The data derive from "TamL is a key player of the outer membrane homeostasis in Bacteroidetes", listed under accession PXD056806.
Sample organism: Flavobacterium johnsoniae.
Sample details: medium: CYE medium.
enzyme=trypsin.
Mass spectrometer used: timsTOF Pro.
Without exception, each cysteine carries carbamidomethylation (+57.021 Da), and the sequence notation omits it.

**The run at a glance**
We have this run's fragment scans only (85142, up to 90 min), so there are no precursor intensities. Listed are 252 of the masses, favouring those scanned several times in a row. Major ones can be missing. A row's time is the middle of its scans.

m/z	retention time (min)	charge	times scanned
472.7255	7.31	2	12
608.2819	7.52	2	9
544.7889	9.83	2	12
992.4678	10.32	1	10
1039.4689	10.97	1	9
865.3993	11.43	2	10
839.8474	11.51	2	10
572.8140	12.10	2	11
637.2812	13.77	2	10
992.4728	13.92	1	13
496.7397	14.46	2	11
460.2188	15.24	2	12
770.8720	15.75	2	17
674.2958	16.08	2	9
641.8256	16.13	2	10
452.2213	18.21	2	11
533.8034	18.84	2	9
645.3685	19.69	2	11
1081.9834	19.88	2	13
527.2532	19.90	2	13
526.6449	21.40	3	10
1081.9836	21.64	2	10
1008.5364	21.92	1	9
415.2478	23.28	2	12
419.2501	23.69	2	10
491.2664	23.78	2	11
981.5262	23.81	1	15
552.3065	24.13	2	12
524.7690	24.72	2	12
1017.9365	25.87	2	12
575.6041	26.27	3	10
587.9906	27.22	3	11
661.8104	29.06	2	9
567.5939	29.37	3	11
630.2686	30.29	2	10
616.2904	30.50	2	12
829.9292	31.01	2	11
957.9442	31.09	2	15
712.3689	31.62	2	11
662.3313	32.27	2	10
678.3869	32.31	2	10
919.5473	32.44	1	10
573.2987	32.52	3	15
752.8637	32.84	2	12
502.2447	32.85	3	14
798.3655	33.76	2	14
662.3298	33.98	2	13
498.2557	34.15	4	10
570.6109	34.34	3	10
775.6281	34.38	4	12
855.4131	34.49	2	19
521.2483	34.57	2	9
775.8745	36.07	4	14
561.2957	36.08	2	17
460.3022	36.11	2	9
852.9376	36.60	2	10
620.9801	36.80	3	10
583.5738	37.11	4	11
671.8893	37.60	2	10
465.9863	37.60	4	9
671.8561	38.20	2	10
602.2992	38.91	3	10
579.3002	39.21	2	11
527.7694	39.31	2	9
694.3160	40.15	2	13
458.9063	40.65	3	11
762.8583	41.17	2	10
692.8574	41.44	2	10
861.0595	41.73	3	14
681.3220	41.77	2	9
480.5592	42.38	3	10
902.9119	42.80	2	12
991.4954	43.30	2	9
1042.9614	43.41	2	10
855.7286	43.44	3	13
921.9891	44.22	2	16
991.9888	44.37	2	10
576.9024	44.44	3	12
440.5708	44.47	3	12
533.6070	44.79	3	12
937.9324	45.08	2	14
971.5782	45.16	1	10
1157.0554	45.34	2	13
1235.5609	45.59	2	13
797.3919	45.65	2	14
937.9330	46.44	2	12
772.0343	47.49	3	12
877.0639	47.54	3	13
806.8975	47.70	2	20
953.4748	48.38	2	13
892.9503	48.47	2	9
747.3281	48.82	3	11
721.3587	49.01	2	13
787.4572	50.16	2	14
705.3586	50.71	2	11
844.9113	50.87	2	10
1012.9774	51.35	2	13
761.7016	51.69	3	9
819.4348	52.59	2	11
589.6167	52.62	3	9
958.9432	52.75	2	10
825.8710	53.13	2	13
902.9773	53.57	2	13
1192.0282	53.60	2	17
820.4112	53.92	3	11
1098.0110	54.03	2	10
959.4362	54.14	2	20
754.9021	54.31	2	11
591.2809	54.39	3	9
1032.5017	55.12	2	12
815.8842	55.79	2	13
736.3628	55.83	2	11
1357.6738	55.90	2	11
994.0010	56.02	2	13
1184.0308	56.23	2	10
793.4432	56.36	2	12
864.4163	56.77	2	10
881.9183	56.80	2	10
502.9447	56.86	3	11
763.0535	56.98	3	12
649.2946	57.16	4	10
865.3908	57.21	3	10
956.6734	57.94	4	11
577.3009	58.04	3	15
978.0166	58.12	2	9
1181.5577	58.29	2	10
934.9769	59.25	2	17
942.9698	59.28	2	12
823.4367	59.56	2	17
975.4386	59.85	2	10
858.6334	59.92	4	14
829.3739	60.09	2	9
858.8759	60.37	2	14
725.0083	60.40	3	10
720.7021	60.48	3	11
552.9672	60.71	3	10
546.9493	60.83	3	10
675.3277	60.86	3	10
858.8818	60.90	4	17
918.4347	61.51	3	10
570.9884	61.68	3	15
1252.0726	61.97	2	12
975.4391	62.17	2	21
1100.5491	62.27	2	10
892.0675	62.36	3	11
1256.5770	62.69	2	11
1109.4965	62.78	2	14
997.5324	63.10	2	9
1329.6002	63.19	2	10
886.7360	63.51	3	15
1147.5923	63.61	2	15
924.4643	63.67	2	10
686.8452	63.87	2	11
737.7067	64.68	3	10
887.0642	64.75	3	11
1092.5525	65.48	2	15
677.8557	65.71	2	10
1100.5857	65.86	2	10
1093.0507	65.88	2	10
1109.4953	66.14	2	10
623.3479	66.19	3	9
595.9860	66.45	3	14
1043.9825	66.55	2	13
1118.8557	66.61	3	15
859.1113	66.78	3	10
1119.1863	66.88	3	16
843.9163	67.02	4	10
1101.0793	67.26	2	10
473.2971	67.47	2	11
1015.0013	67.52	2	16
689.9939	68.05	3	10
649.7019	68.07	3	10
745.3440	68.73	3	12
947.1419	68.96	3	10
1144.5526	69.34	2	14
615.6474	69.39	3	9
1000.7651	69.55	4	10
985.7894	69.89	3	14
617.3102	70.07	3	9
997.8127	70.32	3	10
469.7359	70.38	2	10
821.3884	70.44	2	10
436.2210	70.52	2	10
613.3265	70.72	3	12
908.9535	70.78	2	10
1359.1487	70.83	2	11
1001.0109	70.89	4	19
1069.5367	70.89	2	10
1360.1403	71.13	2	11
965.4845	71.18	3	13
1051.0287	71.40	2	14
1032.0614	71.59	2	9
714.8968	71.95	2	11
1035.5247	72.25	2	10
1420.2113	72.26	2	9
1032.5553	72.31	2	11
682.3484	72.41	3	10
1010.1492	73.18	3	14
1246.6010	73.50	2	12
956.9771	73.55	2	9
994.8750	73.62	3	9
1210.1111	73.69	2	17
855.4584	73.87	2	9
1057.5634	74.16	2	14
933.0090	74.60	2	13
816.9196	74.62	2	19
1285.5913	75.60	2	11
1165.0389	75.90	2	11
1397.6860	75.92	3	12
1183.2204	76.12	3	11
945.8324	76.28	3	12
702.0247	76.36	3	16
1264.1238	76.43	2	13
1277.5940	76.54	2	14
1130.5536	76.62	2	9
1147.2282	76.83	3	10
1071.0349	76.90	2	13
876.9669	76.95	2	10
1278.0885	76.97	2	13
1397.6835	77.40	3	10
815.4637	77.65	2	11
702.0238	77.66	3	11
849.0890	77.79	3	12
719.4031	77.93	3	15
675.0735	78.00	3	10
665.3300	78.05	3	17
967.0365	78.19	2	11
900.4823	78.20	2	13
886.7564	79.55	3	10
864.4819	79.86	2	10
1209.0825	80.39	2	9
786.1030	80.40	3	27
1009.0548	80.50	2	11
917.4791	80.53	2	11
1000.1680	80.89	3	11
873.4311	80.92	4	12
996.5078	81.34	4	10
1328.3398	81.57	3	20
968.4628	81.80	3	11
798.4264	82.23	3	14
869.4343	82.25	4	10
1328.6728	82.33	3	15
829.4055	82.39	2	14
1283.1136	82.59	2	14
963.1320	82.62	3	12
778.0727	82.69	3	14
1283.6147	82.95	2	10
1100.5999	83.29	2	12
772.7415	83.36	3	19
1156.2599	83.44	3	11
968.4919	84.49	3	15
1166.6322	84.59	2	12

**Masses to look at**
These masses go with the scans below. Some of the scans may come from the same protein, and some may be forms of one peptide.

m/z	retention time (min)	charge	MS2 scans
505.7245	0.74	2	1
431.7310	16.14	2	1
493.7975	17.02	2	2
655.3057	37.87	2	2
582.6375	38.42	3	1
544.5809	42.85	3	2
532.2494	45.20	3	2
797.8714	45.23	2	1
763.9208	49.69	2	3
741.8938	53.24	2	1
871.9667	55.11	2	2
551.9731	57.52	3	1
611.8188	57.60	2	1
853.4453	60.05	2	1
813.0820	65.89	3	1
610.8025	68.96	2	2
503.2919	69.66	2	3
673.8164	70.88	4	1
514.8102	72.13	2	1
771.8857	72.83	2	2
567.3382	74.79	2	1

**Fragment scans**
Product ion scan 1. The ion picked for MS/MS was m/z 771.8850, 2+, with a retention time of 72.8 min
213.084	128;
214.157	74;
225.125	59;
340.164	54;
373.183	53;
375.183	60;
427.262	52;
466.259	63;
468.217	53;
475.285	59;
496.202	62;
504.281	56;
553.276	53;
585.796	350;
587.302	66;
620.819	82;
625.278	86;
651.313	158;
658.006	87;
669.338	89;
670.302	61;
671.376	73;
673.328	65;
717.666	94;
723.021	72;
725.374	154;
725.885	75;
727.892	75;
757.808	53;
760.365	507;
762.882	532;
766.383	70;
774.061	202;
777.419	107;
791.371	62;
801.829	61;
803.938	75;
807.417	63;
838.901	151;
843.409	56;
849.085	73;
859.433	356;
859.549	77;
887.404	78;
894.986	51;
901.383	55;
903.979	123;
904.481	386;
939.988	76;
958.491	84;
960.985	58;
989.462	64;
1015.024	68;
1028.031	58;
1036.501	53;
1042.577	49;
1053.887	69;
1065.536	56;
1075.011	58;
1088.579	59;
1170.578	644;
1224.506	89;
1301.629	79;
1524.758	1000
Matched peaks:
673.328,y5+
760.365,y6+
859.433,y7+
958.491,y8+
1170.578,y10+
585.796,y10++
1301.629,y11+
651.313,y11++
225.125,b2-NH3+
766.383,b7-NH3+
214.157,a2+
762.882,prec-H2O++
Candidate peptides:
#1 QIMPDVVSSFTYR [0.99]
Protein: GldB (gldB, Q9WWY2)

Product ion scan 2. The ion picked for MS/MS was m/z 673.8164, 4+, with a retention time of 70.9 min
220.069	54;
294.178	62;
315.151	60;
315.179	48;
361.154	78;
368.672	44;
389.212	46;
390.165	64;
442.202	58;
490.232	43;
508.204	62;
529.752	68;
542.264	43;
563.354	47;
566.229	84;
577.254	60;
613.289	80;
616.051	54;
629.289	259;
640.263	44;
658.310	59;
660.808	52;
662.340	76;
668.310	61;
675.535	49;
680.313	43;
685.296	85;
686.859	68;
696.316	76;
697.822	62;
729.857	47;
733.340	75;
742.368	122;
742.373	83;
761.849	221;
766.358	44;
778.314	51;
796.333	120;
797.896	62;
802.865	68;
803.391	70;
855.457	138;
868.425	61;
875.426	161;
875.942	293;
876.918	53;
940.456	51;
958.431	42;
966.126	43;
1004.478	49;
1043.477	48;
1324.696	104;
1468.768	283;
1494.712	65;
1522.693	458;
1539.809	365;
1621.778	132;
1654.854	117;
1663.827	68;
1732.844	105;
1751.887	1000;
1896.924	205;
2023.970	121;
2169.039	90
Matched peaks:
542.264,y4+
629.289,y5+
315.151,y5++
742.373,y6+
855.457,y7+
662.340,y11++
875.426,y15++
1896.924,y16+
2169.039,y19+
361.154,b3+
796.333,b7+
685.296,b12++
1732.844,y15-NH3+
940.456,y16-NH3++
1004.478,y17-NH3++
778.314,b7-H2O+
Candidate peptides:
#1 CSLYGSQFSMAHPEIELLSEHEK [0.90]
Protein: ATP-dependent DNA helicase RecG (Fjoh_2935, A5FFS0)

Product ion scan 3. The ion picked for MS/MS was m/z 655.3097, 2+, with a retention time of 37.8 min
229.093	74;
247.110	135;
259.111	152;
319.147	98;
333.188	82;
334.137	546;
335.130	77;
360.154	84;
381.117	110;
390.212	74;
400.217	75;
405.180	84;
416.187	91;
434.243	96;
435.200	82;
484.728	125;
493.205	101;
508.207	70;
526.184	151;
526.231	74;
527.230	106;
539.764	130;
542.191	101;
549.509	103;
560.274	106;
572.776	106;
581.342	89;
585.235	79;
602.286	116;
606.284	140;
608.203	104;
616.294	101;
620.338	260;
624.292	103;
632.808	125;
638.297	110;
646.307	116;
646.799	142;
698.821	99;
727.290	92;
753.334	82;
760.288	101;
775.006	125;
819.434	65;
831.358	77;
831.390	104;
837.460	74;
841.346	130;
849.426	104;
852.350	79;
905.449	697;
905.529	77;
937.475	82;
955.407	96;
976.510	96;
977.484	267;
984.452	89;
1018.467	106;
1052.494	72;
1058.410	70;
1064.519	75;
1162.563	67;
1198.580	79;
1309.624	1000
Matched peaks:
333.188,y2+
434.243,y3+
620.338,y5+
905.449,y8+
1162.563,y11+
334.137,b3+
405.180,b4+
831.390,y7-NH3+
572.776,y11-H2O++
760.288,b8-NH3+
646.307,prec-H2O++
646.799,prec-NH3++
1309.624,prec+
Candidate peptides:
#1 FGEAGNNSVTWK [0.99]
Protein: Choloylglycine hydrolase peptidase family C59 (Fjoh_2831, A5FG24)

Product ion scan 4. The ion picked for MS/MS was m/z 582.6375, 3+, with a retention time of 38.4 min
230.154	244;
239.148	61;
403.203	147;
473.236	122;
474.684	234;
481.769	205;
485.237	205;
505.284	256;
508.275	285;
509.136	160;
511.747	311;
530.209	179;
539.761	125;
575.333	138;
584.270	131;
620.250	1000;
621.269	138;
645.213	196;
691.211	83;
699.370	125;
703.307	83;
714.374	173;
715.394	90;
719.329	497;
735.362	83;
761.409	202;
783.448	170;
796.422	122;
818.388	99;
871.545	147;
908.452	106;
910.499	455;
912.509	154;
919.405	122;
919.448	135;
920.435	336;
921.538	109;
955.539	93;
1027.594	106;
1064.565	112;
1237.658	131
Matched peaks:
403.203,y4+
620.250,y6+
719.329,y7+
818.388,y8+
919.448,y9+
230.154,b2+
473.236,b4+
714.374,b6+
1027.594,b9+
584.270,b5-NH3+
910.499,b8-H2O+
505.284,b9-H2O++
485.237,NEQL internal
Candidate peptides:
#1 TKNEQLITVVGCGGNR [0.99]
Protein: UDP-N-acetylmuramoyl-L-alanyl-D-glutamate--2,6-diaminopimelate ligase (murE, A5FIX9)

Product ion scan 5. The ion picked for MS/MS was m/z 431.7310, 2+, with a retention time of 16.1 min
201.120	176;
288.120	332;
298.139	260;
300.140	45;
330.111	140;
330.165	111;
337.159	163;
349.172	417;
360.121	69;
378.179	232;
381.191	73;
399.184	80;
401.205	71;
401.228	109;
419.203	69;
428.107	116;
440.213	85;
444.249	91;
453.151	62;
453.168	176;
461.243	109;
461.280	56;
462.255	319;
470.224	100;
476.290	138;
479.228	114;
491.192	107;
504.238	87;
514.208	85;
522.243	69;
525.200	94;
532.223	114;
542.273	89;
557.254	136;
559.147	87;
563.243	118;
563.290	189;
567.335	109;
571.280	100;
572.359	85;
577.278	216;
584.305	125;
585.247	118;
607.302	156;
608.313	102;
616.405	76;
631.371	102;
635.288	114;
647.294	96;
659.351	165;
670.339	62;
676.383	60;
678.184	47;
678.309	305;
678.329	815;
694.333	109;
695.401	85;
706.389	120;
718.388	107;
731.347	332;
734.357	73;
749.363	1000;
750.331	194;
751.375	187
Matched peaks:
349.172,y3+
462.255,y4+
577.278,y5+
678.329,y6+
749.363,y7+
401.205,b4+
444.249,y4-H2O+
731.347,y7-H2O+
288.120,ATD internal
330.165,TDL internal
Candidate peptides:
#1 IATDLSDK [0.99]
Protein: UDP-N-acetylmuramoyl-L-alanyl-D-glutamate--2,6-diaminopimelate ligase (murE, A5FIX9)

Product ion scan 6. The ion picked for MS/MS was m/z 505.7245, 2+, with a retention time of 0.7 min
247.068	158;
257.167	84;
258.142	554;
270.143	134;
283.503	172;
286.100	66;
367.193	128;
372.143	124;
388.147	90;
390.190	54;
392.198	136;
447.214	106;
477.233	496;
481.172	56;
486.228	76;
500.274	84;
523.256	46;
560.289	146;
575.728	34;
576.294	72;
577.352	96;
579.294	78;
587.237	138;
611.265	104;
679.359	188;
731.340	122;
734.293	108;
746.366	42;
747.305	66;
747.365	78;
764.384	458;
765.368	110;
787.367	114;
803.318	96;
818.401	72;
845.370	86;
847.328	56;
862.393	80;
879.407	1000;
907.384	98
Matched peaks:
477.233,y4+
576.294,y5+
764.384,y7+
879.407,y8+
258.142,y2-NH3+
746.366,y7-H2O+
747.365,y7-NH3+
862.393,y8-NH3+
847.328,b8-NH3+
Candidate peptides:
#1 MDSTVSDQK [0.99]
Protein: Aldose 1-epimerase (SAMN05444388_101827, A0A1M5HE80)

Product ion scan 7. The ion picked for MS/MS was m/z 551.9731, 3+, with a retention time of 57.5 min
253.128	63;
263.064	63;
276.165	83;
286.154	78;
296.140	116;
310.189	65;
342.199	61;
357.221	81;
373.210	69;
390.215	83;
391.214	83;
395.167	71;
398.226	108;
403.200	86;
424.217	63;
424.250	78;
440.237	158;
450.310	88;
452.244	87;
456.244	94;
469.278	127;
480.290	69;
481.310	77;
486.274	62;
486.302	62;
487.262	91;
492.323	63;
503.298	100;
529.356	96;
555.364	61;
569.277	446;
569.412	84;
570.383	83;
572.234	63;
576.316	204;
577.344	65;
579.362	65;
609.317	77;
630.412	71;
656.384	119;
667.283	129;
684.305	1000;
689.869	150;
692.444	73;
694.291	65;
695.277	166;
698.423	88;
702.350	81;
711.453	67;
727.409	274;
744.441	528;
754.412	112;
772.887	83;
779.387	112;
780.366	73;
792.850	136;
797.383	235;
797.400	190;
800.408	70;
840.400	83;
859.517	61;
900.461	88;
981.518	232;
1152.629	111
Matched peaks:
440.237,y3+
569.277,y4+
684.305,y5+
797.383,y6+
981.518,y8+
576.316,y10++
689.869,y12++
276.165,b2+
390.215,b3+
503.298,b4+
744.441,b7+
667.283,y5-NH3+
779.387,y6-H2O+
780.366,y6-NH3+
486.274,b4-NH3+
656.384,b6-NH3+
727.409,b7-NH3+
395.167,EQH internal
Candidate peptides:
#1 FKNLGLAIIDEQHR [0.99]
Protein: ATP-dependent DNA helicase RecG (Fjoh_2935, A5FFS0)

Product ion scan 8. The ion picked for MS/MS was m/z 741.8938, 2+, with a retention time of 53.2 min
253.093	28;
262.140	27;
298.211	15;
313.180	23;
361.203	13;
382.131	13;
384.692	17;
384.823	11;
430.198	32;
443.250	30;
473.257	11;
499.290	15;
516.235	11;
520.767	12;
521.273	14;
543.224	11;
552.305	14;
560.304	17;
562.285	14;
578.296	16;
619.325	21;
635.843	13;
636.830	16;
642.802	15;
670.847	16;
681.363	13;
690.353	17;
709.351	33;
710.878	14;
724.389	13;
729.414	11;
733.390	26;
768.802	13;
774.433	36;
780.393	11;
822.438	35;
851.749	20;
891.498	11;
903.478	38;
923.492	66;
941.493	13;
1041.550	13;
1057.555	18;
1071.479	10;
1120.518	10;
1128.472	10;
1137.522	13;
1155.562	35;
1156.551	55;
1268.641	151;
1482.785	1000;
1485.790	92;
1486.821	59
Matched peaks:
262.140,y2+
560.304,y5+
774.433,y7+
903.478,y8+
520.767,y9++
1155.562,y10+
1268.641,y11+
443.250,b4+
709.351,b6+
822.438,b7+
923.492,b8+
430.198,y4-NH3+
733.390,prec-NH3++
1482.785,prec+
521.273,y9++ iso1
Candidate peptides:
#1 TILDHELTLNADK [0.99]
Protein: Aldose 1-epimerase (SAMN05444388_101827, A0A1M5HE80)

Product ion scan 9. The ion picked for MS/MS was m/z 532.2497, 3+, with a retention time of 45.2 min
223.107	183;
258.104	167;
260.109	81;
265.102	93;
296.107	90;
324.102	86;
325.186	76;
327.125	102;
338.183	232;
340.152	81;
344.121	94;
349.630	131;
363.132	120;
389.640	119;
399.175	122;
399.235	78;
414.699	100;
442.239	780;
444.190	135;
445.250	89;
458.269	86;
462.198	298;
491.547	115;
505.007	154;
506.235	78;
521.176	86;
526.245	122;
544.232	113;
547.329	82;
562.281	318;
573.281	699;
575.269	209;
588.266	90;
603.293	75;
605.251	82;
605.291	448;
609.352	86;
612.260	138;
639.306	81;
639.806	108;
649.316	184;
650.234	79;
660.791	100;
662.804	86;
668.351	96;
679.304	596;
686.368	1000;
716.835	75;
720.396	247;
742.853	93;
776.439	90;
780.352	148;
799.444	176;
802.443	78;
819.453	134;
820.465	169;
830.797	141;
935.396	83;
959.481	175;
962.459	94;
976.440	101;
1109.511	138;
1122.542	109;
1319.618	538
Matched peaks:
442.239,y4+
573.281,y5+
686.368,y6+
799.444,y7+
959.481,y8+
1122.542,y9+
605.291,y10++
258.104,b3+
668.351,y6-H2O+
1319.618,y11-H2O+
526.245,prec-H2O+++
Candidate peptides:
#1 GAEQSYCILMTGHK [0.99]
Protein: ATP-dependent DNA helicase RecG (Fjoh_2935, A5FFS0)

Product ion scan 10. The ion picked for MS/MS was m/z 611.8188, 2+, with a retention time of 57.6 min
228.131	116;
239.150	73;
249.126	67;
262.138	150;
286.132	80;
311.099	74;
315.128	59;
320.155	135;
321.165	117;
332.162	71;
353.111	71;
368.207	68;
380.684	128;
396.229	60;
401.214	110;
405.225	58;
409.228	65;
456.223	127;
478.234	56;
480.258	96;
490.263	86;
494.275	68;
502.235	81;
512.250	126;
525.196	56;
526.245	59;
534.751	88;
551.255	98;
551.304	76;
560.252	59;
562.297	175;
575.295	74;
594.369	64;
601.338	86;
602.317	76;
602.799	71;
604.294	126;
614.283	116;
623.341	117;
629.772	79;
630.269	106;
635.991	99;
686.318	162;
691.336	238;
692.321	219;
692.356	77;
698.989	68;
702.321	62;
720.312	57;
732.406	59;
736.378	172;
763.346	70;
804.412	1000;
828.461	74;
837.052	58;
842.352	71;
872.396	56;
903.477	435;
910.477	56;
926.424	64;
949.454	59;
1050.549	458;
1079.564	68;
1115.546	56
Matched peaks:
262.138,y2+
604.294,y5+
691.336,y6+
804.412,y7+
903.477,y8+
1050.549,y9+
320.155,b3+
401.214,b4-H2O+
601.338,b6-H2O+
828.461,b8-H2O+
Candidate peptides:
#1 TAFVLSNIDDK [0.99]
Protein: UDP-N-acetylmuramoyl-L-alanyl-D-glutamate--2,6-diaminopimelate ligase (murE, A5FIX9)

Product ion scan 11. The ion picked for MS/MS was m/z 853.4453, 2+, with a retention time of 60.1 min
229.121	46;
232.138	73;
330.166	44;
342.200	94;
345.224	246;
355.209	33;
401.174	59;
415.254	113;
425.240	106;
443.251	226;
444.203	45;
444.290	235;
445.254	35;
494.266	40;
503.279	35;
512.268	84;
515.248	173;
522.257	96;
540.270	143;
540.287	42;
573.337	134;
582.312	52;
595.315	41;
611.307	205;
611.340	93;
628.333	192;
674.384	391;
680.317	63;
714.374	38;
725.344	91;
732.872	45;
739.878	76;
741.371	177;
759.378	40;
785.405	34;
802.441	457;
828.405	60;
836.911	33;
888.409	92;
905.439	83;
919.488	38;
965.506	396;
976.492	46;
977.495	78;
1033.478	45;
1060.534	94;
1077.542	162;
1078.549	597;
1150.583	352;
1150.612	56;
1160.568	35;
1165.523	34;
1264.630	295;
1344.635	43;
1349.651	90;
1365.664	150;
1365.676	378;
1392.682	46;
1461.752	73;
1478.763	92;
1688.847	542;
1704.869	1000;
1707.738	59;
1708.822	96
Matched peaks:
503.279,y4+
919.488,y8+
976.492,y9+
1077.542,y10+
1392.682,y13+
443.251,b4+
714.374,y6-NH3+
1060.534,y10-NH3+
425.240,b4-H2O+
512.268,b5-H2O+
611.340,b6-H2O+
415.254,a4+
Candidate peptides:
#1 VTIESVTGSTDIDIQK [0.90]
Protein: UDP-N-acetylmuramoyl-L-alanyl-D-glutamate--2,6-diaminopimelate ligase (murE, A5FIX9)
Probably mixed in: LDITNANYQTEVLGR [z=2] - y2+ 232.138, b3+ 342.200, y3+ 345.224, y4+ 444.290, y5+ 573.337, b6+ 628.333, y6+ 674.384, y7+ 802.441, b8+ 905.439, y8+ 965.506, y10+ 1150.583, y11+ 1264.630, y12+ 1365.676, y13+ 1478.763

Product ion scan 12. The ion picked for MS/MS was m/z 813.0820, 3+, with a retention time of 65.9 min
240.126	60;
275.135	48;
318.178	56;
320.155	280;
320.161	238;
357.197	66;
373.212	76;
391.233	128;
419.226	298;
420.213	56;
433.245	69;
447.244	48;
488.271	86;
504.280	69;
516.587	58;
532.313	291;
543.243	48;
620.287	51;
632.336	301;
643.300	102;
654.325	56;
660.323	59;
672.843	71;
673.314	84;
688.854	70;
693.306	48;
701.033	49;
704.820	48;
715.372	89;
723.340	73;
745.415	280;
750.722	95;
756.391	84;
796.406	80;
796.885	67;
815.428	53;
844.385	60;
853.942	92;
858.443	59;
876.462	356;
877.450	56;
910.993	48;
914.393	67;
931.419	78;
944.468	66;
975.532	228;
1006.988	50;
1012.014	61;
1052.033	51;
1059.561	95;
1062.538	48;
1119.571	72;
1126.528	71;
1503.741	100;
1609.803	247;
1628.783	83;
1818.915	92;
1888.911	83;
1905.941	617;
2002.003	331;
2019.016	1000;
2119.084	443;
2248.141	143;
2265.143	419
Relative to scan 10, the neutral mass is about 1214.60 Da heavier. Recurring here: that scan's b3+. Shifted by that mass: scan 10's y5+ to 1818.915 (y17+ here), y6+ to 1905.941 (y18+ here), y7+ to 2019.016 (y19+ here), y9+ to 2265.143 (y21+ here).
Matched peaks:
504.280,y5+
632.336,y6+
745.415,y7+
373.212,y7++
876.462,y8+
975.532,y9+
488.271,y9++
1119.571,y11+
796.406,y15++
1818.915,y17+
1905.941,y18+
2019.016,y19+
1059.561,y20++
2265.143,y21+
320.161,b3+
419.226,b4+
532.313,b5+
858.443,y8-H2O+
672.843,y13-NH3++
1888.911,y18-NH3+
2002.003,y19-NH3+
2248.141,y21-NH3+
715.372,b7-H2O+
944.468,b9-NH3+
723.340,b14-NH3++
391.233,a4+
Candidate peptides:
#1 TAFVLSNIDDKNGSVMLQNTAAK [0.99]
Protein: UDP-N-acetylmuramoyl-L-alanyl-D-glutamate--2,6-diaminopimelate ligase (murE, A5FIX9)

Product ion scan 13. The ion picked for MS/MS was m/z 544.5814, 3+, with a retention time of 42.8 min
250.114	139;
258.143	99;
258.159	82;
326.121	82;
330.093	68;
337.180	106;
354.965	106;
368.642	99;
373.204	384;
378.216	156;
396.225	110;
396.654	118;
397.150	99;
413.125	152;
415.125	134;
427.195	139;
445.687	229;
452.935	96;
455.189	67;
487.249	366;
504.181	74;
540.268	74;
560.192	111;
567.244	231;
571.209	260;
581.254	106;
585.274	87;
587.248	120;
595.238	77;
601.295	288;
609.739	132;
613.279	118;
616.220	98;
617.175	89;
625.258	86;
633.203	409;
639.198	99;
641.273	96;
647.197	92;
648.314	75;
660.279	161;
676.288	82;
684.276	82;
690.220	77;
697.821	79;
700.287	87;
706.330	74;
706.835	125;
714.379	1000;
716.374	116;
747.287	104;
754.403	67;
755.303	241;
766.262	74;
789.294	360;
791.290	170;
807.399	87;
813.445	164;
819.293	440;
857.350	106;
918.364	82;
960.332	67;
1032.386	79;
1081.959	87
Matched peaks:
373.204,y3+
487.249,y4+
601.295,y5+
714.379,y6+
813.445,y7+
706.330,y11++
633.203,b5+
819.293,b6+
918.364,b7+
258.143,y2-H2O+
697.821,y11-NH3++
791.290,a6+
413.125,DHC internal
455.189,NNPE internal
706.835,y11++ iso1
Candidate peptides:
#1 GYDHCWVLNNPEK [0.99]
Protein: Aldose 1-epimerase (SAMN05444388_101827, A0A1M5HE80)

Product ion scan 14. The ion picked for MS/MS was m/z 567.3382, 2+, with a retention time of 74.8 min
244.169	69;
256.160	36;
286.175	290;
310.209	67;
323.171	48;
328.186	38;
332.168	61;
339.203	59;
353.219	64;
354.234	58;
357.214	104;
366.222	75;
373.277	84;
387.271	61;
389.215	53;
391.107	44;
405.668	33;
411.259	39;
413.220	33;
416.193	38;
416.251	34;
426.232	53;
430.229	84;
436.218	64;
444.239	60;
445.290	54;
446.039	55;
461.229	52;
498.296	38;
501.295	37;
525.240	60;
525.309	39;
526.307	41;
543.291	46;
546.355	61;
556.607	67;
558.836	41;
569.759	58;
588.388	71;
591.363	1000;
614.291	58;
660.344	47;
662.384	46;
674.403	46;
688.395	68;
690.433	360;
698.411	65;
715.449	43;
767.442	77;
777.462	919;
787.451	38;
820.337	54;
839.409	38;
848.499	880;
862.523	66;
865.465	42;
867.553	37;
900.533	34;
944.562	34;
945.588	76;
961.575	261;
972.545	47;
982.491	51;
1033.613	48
Matched peaks:
387.271,y3+
591.363,y5+
690.433,y6+
777.462,y7+
848.499,y8+
961.575,y9+
286.175,b3+
357.214,b4+
444.239,b5+
944.562,y9-NH3+
339.203,b4-H2O+
426.232,b5-H2O+
525.309,b6-H2O+
416.251,a5+
Candidate peptides:
#1 TALASVFGVIR [0.99]
Protein: Choloylglycine hydrolase peptidase family C59 (Fjoh_2831, A5FG24)

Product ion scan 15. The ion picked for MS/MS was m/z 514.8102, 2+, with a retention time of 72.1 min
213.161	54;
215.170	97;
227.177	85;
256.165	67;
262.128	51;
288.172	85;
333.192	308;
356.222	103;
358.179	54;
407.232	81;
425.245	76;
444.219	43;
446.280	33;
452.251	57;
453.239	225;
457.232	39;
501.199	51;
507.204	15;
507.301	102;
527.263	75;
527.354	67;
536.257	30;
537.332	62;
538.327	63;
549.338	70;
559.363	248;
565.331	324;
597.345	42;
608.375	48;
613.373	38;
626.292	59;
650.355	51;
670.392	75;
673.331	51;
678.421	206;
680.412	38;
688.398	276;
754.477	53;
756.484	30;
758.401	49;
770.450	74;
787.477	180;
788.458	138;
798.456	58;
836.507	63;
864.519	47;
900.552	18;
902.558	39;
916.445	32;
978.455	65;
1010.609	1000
Matched peaks:
333.192,y2+
446.280,y3+
559.363,y4+
688.398,y5+
787.477,y6+
900.552,y7+
670.392,y5-H2O+
770.450,y6-NH3+
452.251,b4-H2O+
453.239,b4-NH3+
565.331,b5-H2O+
678.421,b6-H2O+
356.222,EIL internal
Candidate peptides:
#1 QLVEILWK [0.99]
Protein: Transcriptional regulator, HxlR family (SAMN05444388_105229, A0A1M7BJJ4)

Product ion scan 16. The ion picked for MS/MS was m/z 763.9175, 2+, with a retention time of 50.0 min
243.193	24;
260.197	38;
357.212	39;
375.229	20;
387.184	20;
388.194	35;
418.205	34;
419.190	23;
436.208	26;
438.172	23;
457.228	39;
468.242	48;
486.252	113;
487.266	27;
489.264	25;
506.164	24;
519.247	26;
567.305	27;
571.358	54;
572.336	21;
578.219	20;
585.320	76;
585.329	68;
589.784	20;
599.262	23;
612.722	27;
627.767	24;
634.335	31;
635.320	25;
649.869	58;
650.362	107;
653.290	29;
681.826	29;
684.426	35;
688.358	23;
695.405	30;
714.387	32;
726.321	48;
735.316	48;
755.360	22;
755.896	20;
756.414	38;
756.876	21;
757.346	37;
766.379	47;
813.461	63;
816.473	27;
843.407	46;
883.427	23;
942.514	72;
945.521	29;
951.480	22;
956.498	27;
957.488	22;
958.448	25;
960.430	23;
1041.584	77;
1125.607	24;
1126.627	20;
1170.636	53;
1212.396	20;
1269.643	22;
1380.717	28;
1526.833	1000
Matched peaks:
260.197,y2+
375.229,y3+
684.426,y6+
813.461,y7+
942.514,y8+
1041.584,y9+
1170.636,y10+
649.869,y11++
714.387,y12++
357.212,b3+
486.252,b4+
585.320,b5+
843.407,b7+
956.498,b8+
634.335,b11++
1380.717,b12+
468.242,b4-H2O+
567.305,b5-H2O+
1526.833,prec+
387.184,EKE internal
Candidate peptides:
#1 VEKEVEEIPVDIK [0.99]
Protein: GldB (gldB, Q9WWY2)

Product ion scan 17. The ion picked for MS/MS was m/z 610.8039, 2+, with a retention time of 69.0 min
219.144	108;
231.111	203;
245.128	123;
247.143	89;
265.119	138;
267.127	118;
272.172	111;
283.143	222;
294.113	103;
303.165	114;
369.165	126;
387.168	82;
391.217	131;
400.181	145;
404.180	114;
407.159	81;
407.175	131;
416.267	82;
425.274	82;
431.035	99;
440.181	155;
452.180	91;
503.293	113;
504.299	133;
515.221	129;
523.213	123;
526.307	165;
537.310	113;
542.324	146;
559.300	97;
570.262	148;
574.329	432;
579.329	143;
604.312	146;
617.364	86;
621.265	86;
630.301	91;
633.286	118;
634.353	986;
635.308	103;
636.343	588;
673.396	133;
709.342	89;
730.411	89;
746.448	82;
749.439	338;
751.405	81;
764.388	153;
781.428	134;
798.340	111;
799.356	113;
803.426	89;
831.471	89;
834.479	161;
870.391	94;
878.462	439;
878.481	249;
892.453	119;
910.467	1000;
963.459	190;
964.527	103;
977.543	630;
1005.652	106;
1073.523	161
Matched peaks:
537.310,y4+
634.353,y5+
781.428,y6+
391.217,y6++
910.467,y7+
1073.523,y8+
440.181,b3+
798.340,b6+
764.388,y6-NH3+
892.453,y7-H2O+
283.143,a2+
Candidate peptides:
#1 FYEFPNYLK [0.99]
Protein: GldB (gldB, Q9WWY2)
Probably mixed in: HNFGENVSLTGVAGGTIR [z=3] - y5+ 503.293, y6+ 574.329, y7+ 673.396, y9+ 831.471

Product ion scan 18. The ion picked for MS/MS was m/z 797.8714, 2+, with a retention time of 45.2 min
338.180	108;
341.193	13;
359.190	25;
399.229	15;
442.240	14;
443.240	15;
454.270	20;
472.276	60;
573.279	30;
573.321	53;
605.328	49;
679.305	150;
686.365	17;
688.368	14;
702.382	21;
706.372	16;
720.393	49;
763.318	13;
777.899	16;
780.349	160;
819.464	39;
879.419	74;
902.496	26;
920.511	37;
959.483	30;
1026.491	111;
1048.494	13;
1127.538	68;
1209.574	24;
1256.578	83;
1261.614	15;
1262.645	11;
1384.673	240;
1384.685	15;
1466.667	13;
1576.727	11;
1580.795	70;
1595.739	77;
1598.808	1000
Same neutral mass as scan 9, in a different charge state and at about the same time. Shared peaks include that scan's y4+, y5+, y6+ and y8+.
Matched peaks:
341.193,y3+
442.240,y4+
573.279,y5+
686.365,y6+
959.483,y8+
1209.574,y10+
1466.667,y12+
Candidate peptides:
#1 GAEQSYCILMTGHK [0.90]
Protein: ATP-dependent DNA helicase RecG (Fjoh_2935, A5FFS0)

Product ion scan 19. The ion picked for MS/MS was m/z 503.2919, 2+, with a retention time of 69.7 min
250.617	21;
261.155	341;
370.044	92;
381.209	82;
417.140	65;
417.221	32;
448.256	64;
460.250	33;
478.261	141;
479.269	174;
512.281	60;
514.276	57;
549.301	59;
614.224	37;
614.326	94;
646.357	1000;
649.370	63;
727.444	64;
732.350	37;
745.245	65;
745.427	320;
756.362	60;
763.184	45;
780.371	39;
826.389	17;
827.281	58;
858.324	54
Matched peaks:
381.209,y3+
478.261,y4+
549.301,y5+
646.357,y6+
745.427,y7+
261.155,b2+
460.250,y4-H2O+
Candidate peptides:
#1 FIVPAPFSK [0.99]
Protein: GldB (gldB, Q9WWY2)

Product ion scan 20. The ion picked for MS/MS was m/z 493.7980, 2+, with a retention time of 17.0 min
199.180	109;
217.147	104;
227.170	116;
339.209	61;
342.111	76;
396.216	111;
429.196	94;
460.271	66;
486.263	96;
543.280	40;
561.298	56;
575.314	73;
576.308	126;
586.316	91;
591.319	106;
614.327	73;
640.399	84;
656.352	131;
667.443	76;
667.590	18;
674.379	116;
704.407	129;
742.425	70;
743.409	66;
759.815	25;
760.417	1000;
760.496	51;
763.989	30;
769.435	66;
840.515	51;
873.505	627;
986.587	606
Matched peaks:
460.271,y4+
575.314,y5+
760.417,y7+
873.505,y8+
640.399,b6+
769.435,b7+
199.180,a2+
986.587,prec+
429.196,DIEA internal
Candidate peptides:
#1 LIGKDIEAK [0.99]
Protein: Aldose 1-epimerase (SAMN05444388_101827, A0A1M5HE80)

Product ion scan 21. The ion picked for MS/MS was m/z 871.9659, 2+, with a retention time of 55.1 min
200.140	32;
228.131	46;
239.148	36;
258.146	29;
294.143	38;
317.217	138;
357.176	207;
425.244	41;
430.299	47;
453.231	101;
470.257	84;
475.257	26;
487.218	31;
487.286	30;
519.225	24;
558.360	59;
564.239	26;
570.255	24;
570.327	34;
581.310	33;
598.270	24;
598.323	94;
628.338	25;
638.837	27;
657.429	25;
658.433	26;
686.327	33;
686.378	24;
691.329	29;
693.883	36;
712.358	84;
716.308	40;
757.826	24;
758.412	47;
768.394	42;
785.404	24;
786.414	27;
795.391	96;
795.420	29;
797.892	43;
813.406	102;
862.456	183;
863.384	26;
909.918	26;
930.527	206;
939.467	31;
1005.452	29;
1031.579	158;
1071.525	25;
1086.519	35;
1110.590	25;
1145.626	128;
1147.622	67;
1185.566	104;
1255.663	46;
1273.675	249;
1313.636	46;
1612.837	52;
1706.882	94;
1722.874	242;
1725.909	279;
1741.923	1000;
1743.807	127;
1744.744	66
Matched peaks:
317.217,y3+
430.299,y4+
558.360,y5+
657.429,y6+
930.527,y9+
1031.579,y10+
1145.626,y11+
1273.675,y12+
693.883,y13++
758.412,y14++
228.131,b2+
357.176,b3+
470.257,b4+
598.323,b5+
712.358,b6+
813.406,b7+
1086.519,b10+
1185.566,b11+
1313.636,b12+
1255.663,y12-H2O+
628.338,y12-H2O++
1612.837,y15-NH3+
453.231,b4-NH3+
795.391,b7-H2O+
939.467,b9-H2O+
200.140,a2+
570.327,a5+
Candidate peptides:
#1 INELQNTGSEVQIIGK [0.99]
Protein: ATP-dependent DNA helicase RecG (Fjoh_2935, A5FFS0)

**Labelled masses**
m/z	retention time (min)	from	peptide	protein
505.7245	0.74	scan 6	MDSTVSDQK	Aldose 1-epimerase (A0A1M5HE80)
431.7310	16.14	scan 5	IATDLSDK	murE
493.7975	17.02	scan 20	LIGKDIEAK	Aldose 1-epimerase (A0A1M5HE80)
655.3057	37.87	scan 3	FGEAGNNSVTWK	Choloylglycine hydrolase peptidase family C59 (A5FG24)
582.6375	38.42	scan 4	TKNEQLITVVGCGGNR	murE
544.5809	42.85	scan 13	GYDHCWVLNNPEK	Aldose 1-epimerase (A0A1M5HE80)
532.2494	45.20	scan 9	GAEQSYCILMTGHK	ATP-dependent DNA helicase RecG (A5FFS0)
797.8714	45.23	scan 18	GAEQSYCILMTGHK	ATP-dependent DNA helicase RecG (A5FFS0)
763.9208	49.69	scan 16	VEKEVEEIPVDIK	gldB
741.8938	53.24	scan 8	TILDHELTLNADK	Aldose 1-epimerase (A0A1M5HE80)
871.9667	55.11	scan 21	INELQNTGSEVQIIGK	ATP-dependent DNA helicase RecG (A5FFS0)
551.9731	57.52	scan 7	FKNLGLAIIDEQHR	ATP-dependent DNA helicase RecG (A5FFS0)
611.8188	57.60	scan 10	TAFVLSNIDDK	murE
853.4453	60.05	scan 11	VTIESVTGSTDIDIQK	murE
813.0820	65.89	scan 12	TAFVLSNIDDKNGSVMLQNTAAK	murE
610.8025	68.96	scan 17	FYEFPNYLK	gldB
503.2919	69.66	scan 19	FIVPAPFSK	gldB
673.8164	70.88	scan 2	CSLYGSQFSMAHPEIELLSEHEK	ATP-dependent DNA helicase RecG (A5FFS0)
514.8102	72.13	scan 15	QLVEILWK	Transcriptional regulator, HxlR family (A0A1M7BJJ4)
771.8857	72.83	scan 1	QIMPDVVSSFTYR	gldB
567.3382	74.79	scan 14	TALASVFGVIR	Choloylglycine hydrolase peptidase family C59 (A5FG24)

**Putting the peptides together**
- Scans 1, 16, 17 and 19: 4 peptides of GldB (gldB, Q9WWY2). These scans cover residues 23-35, 154-162, 169-181 and 256-264 of its 318 residues.
- Scans 2, 7, 9, 18 and 21: 4 peptides of ATP-dependent DNA helicase RecG (Fjoh_2935, A5FFS0). These scans cover residues 53-68, 122-144, 391-404 and 589-602 of its 702 residues.
- Scans 3 and 14: 2 peptides of Choloylglycine hydrolase peptidase family C59 (Fjoh_2831, A5FG24). These scans cover residues 63-74 and 251-261 of its 350 residues.
- Scans 4, 5, 10, 11 and 12: 5 peptides of UDP-N-acetylmuramoyl-L-alanyl-D-glutamate--2,6-diaminopimelate ligase (murE, A5FIX9). These scans cover residues 11-26, 231-253, 364-379 and 390-397 of its 487 residues.
- Scans 6, 8, 13 and 20: 4 peptides of Aldose 1-epimerase (SAMN05444388_101827, A0A1M5HE80). These scans cover residues 29-37, 231-243, 272-280 and 289-301 of its 392 residues.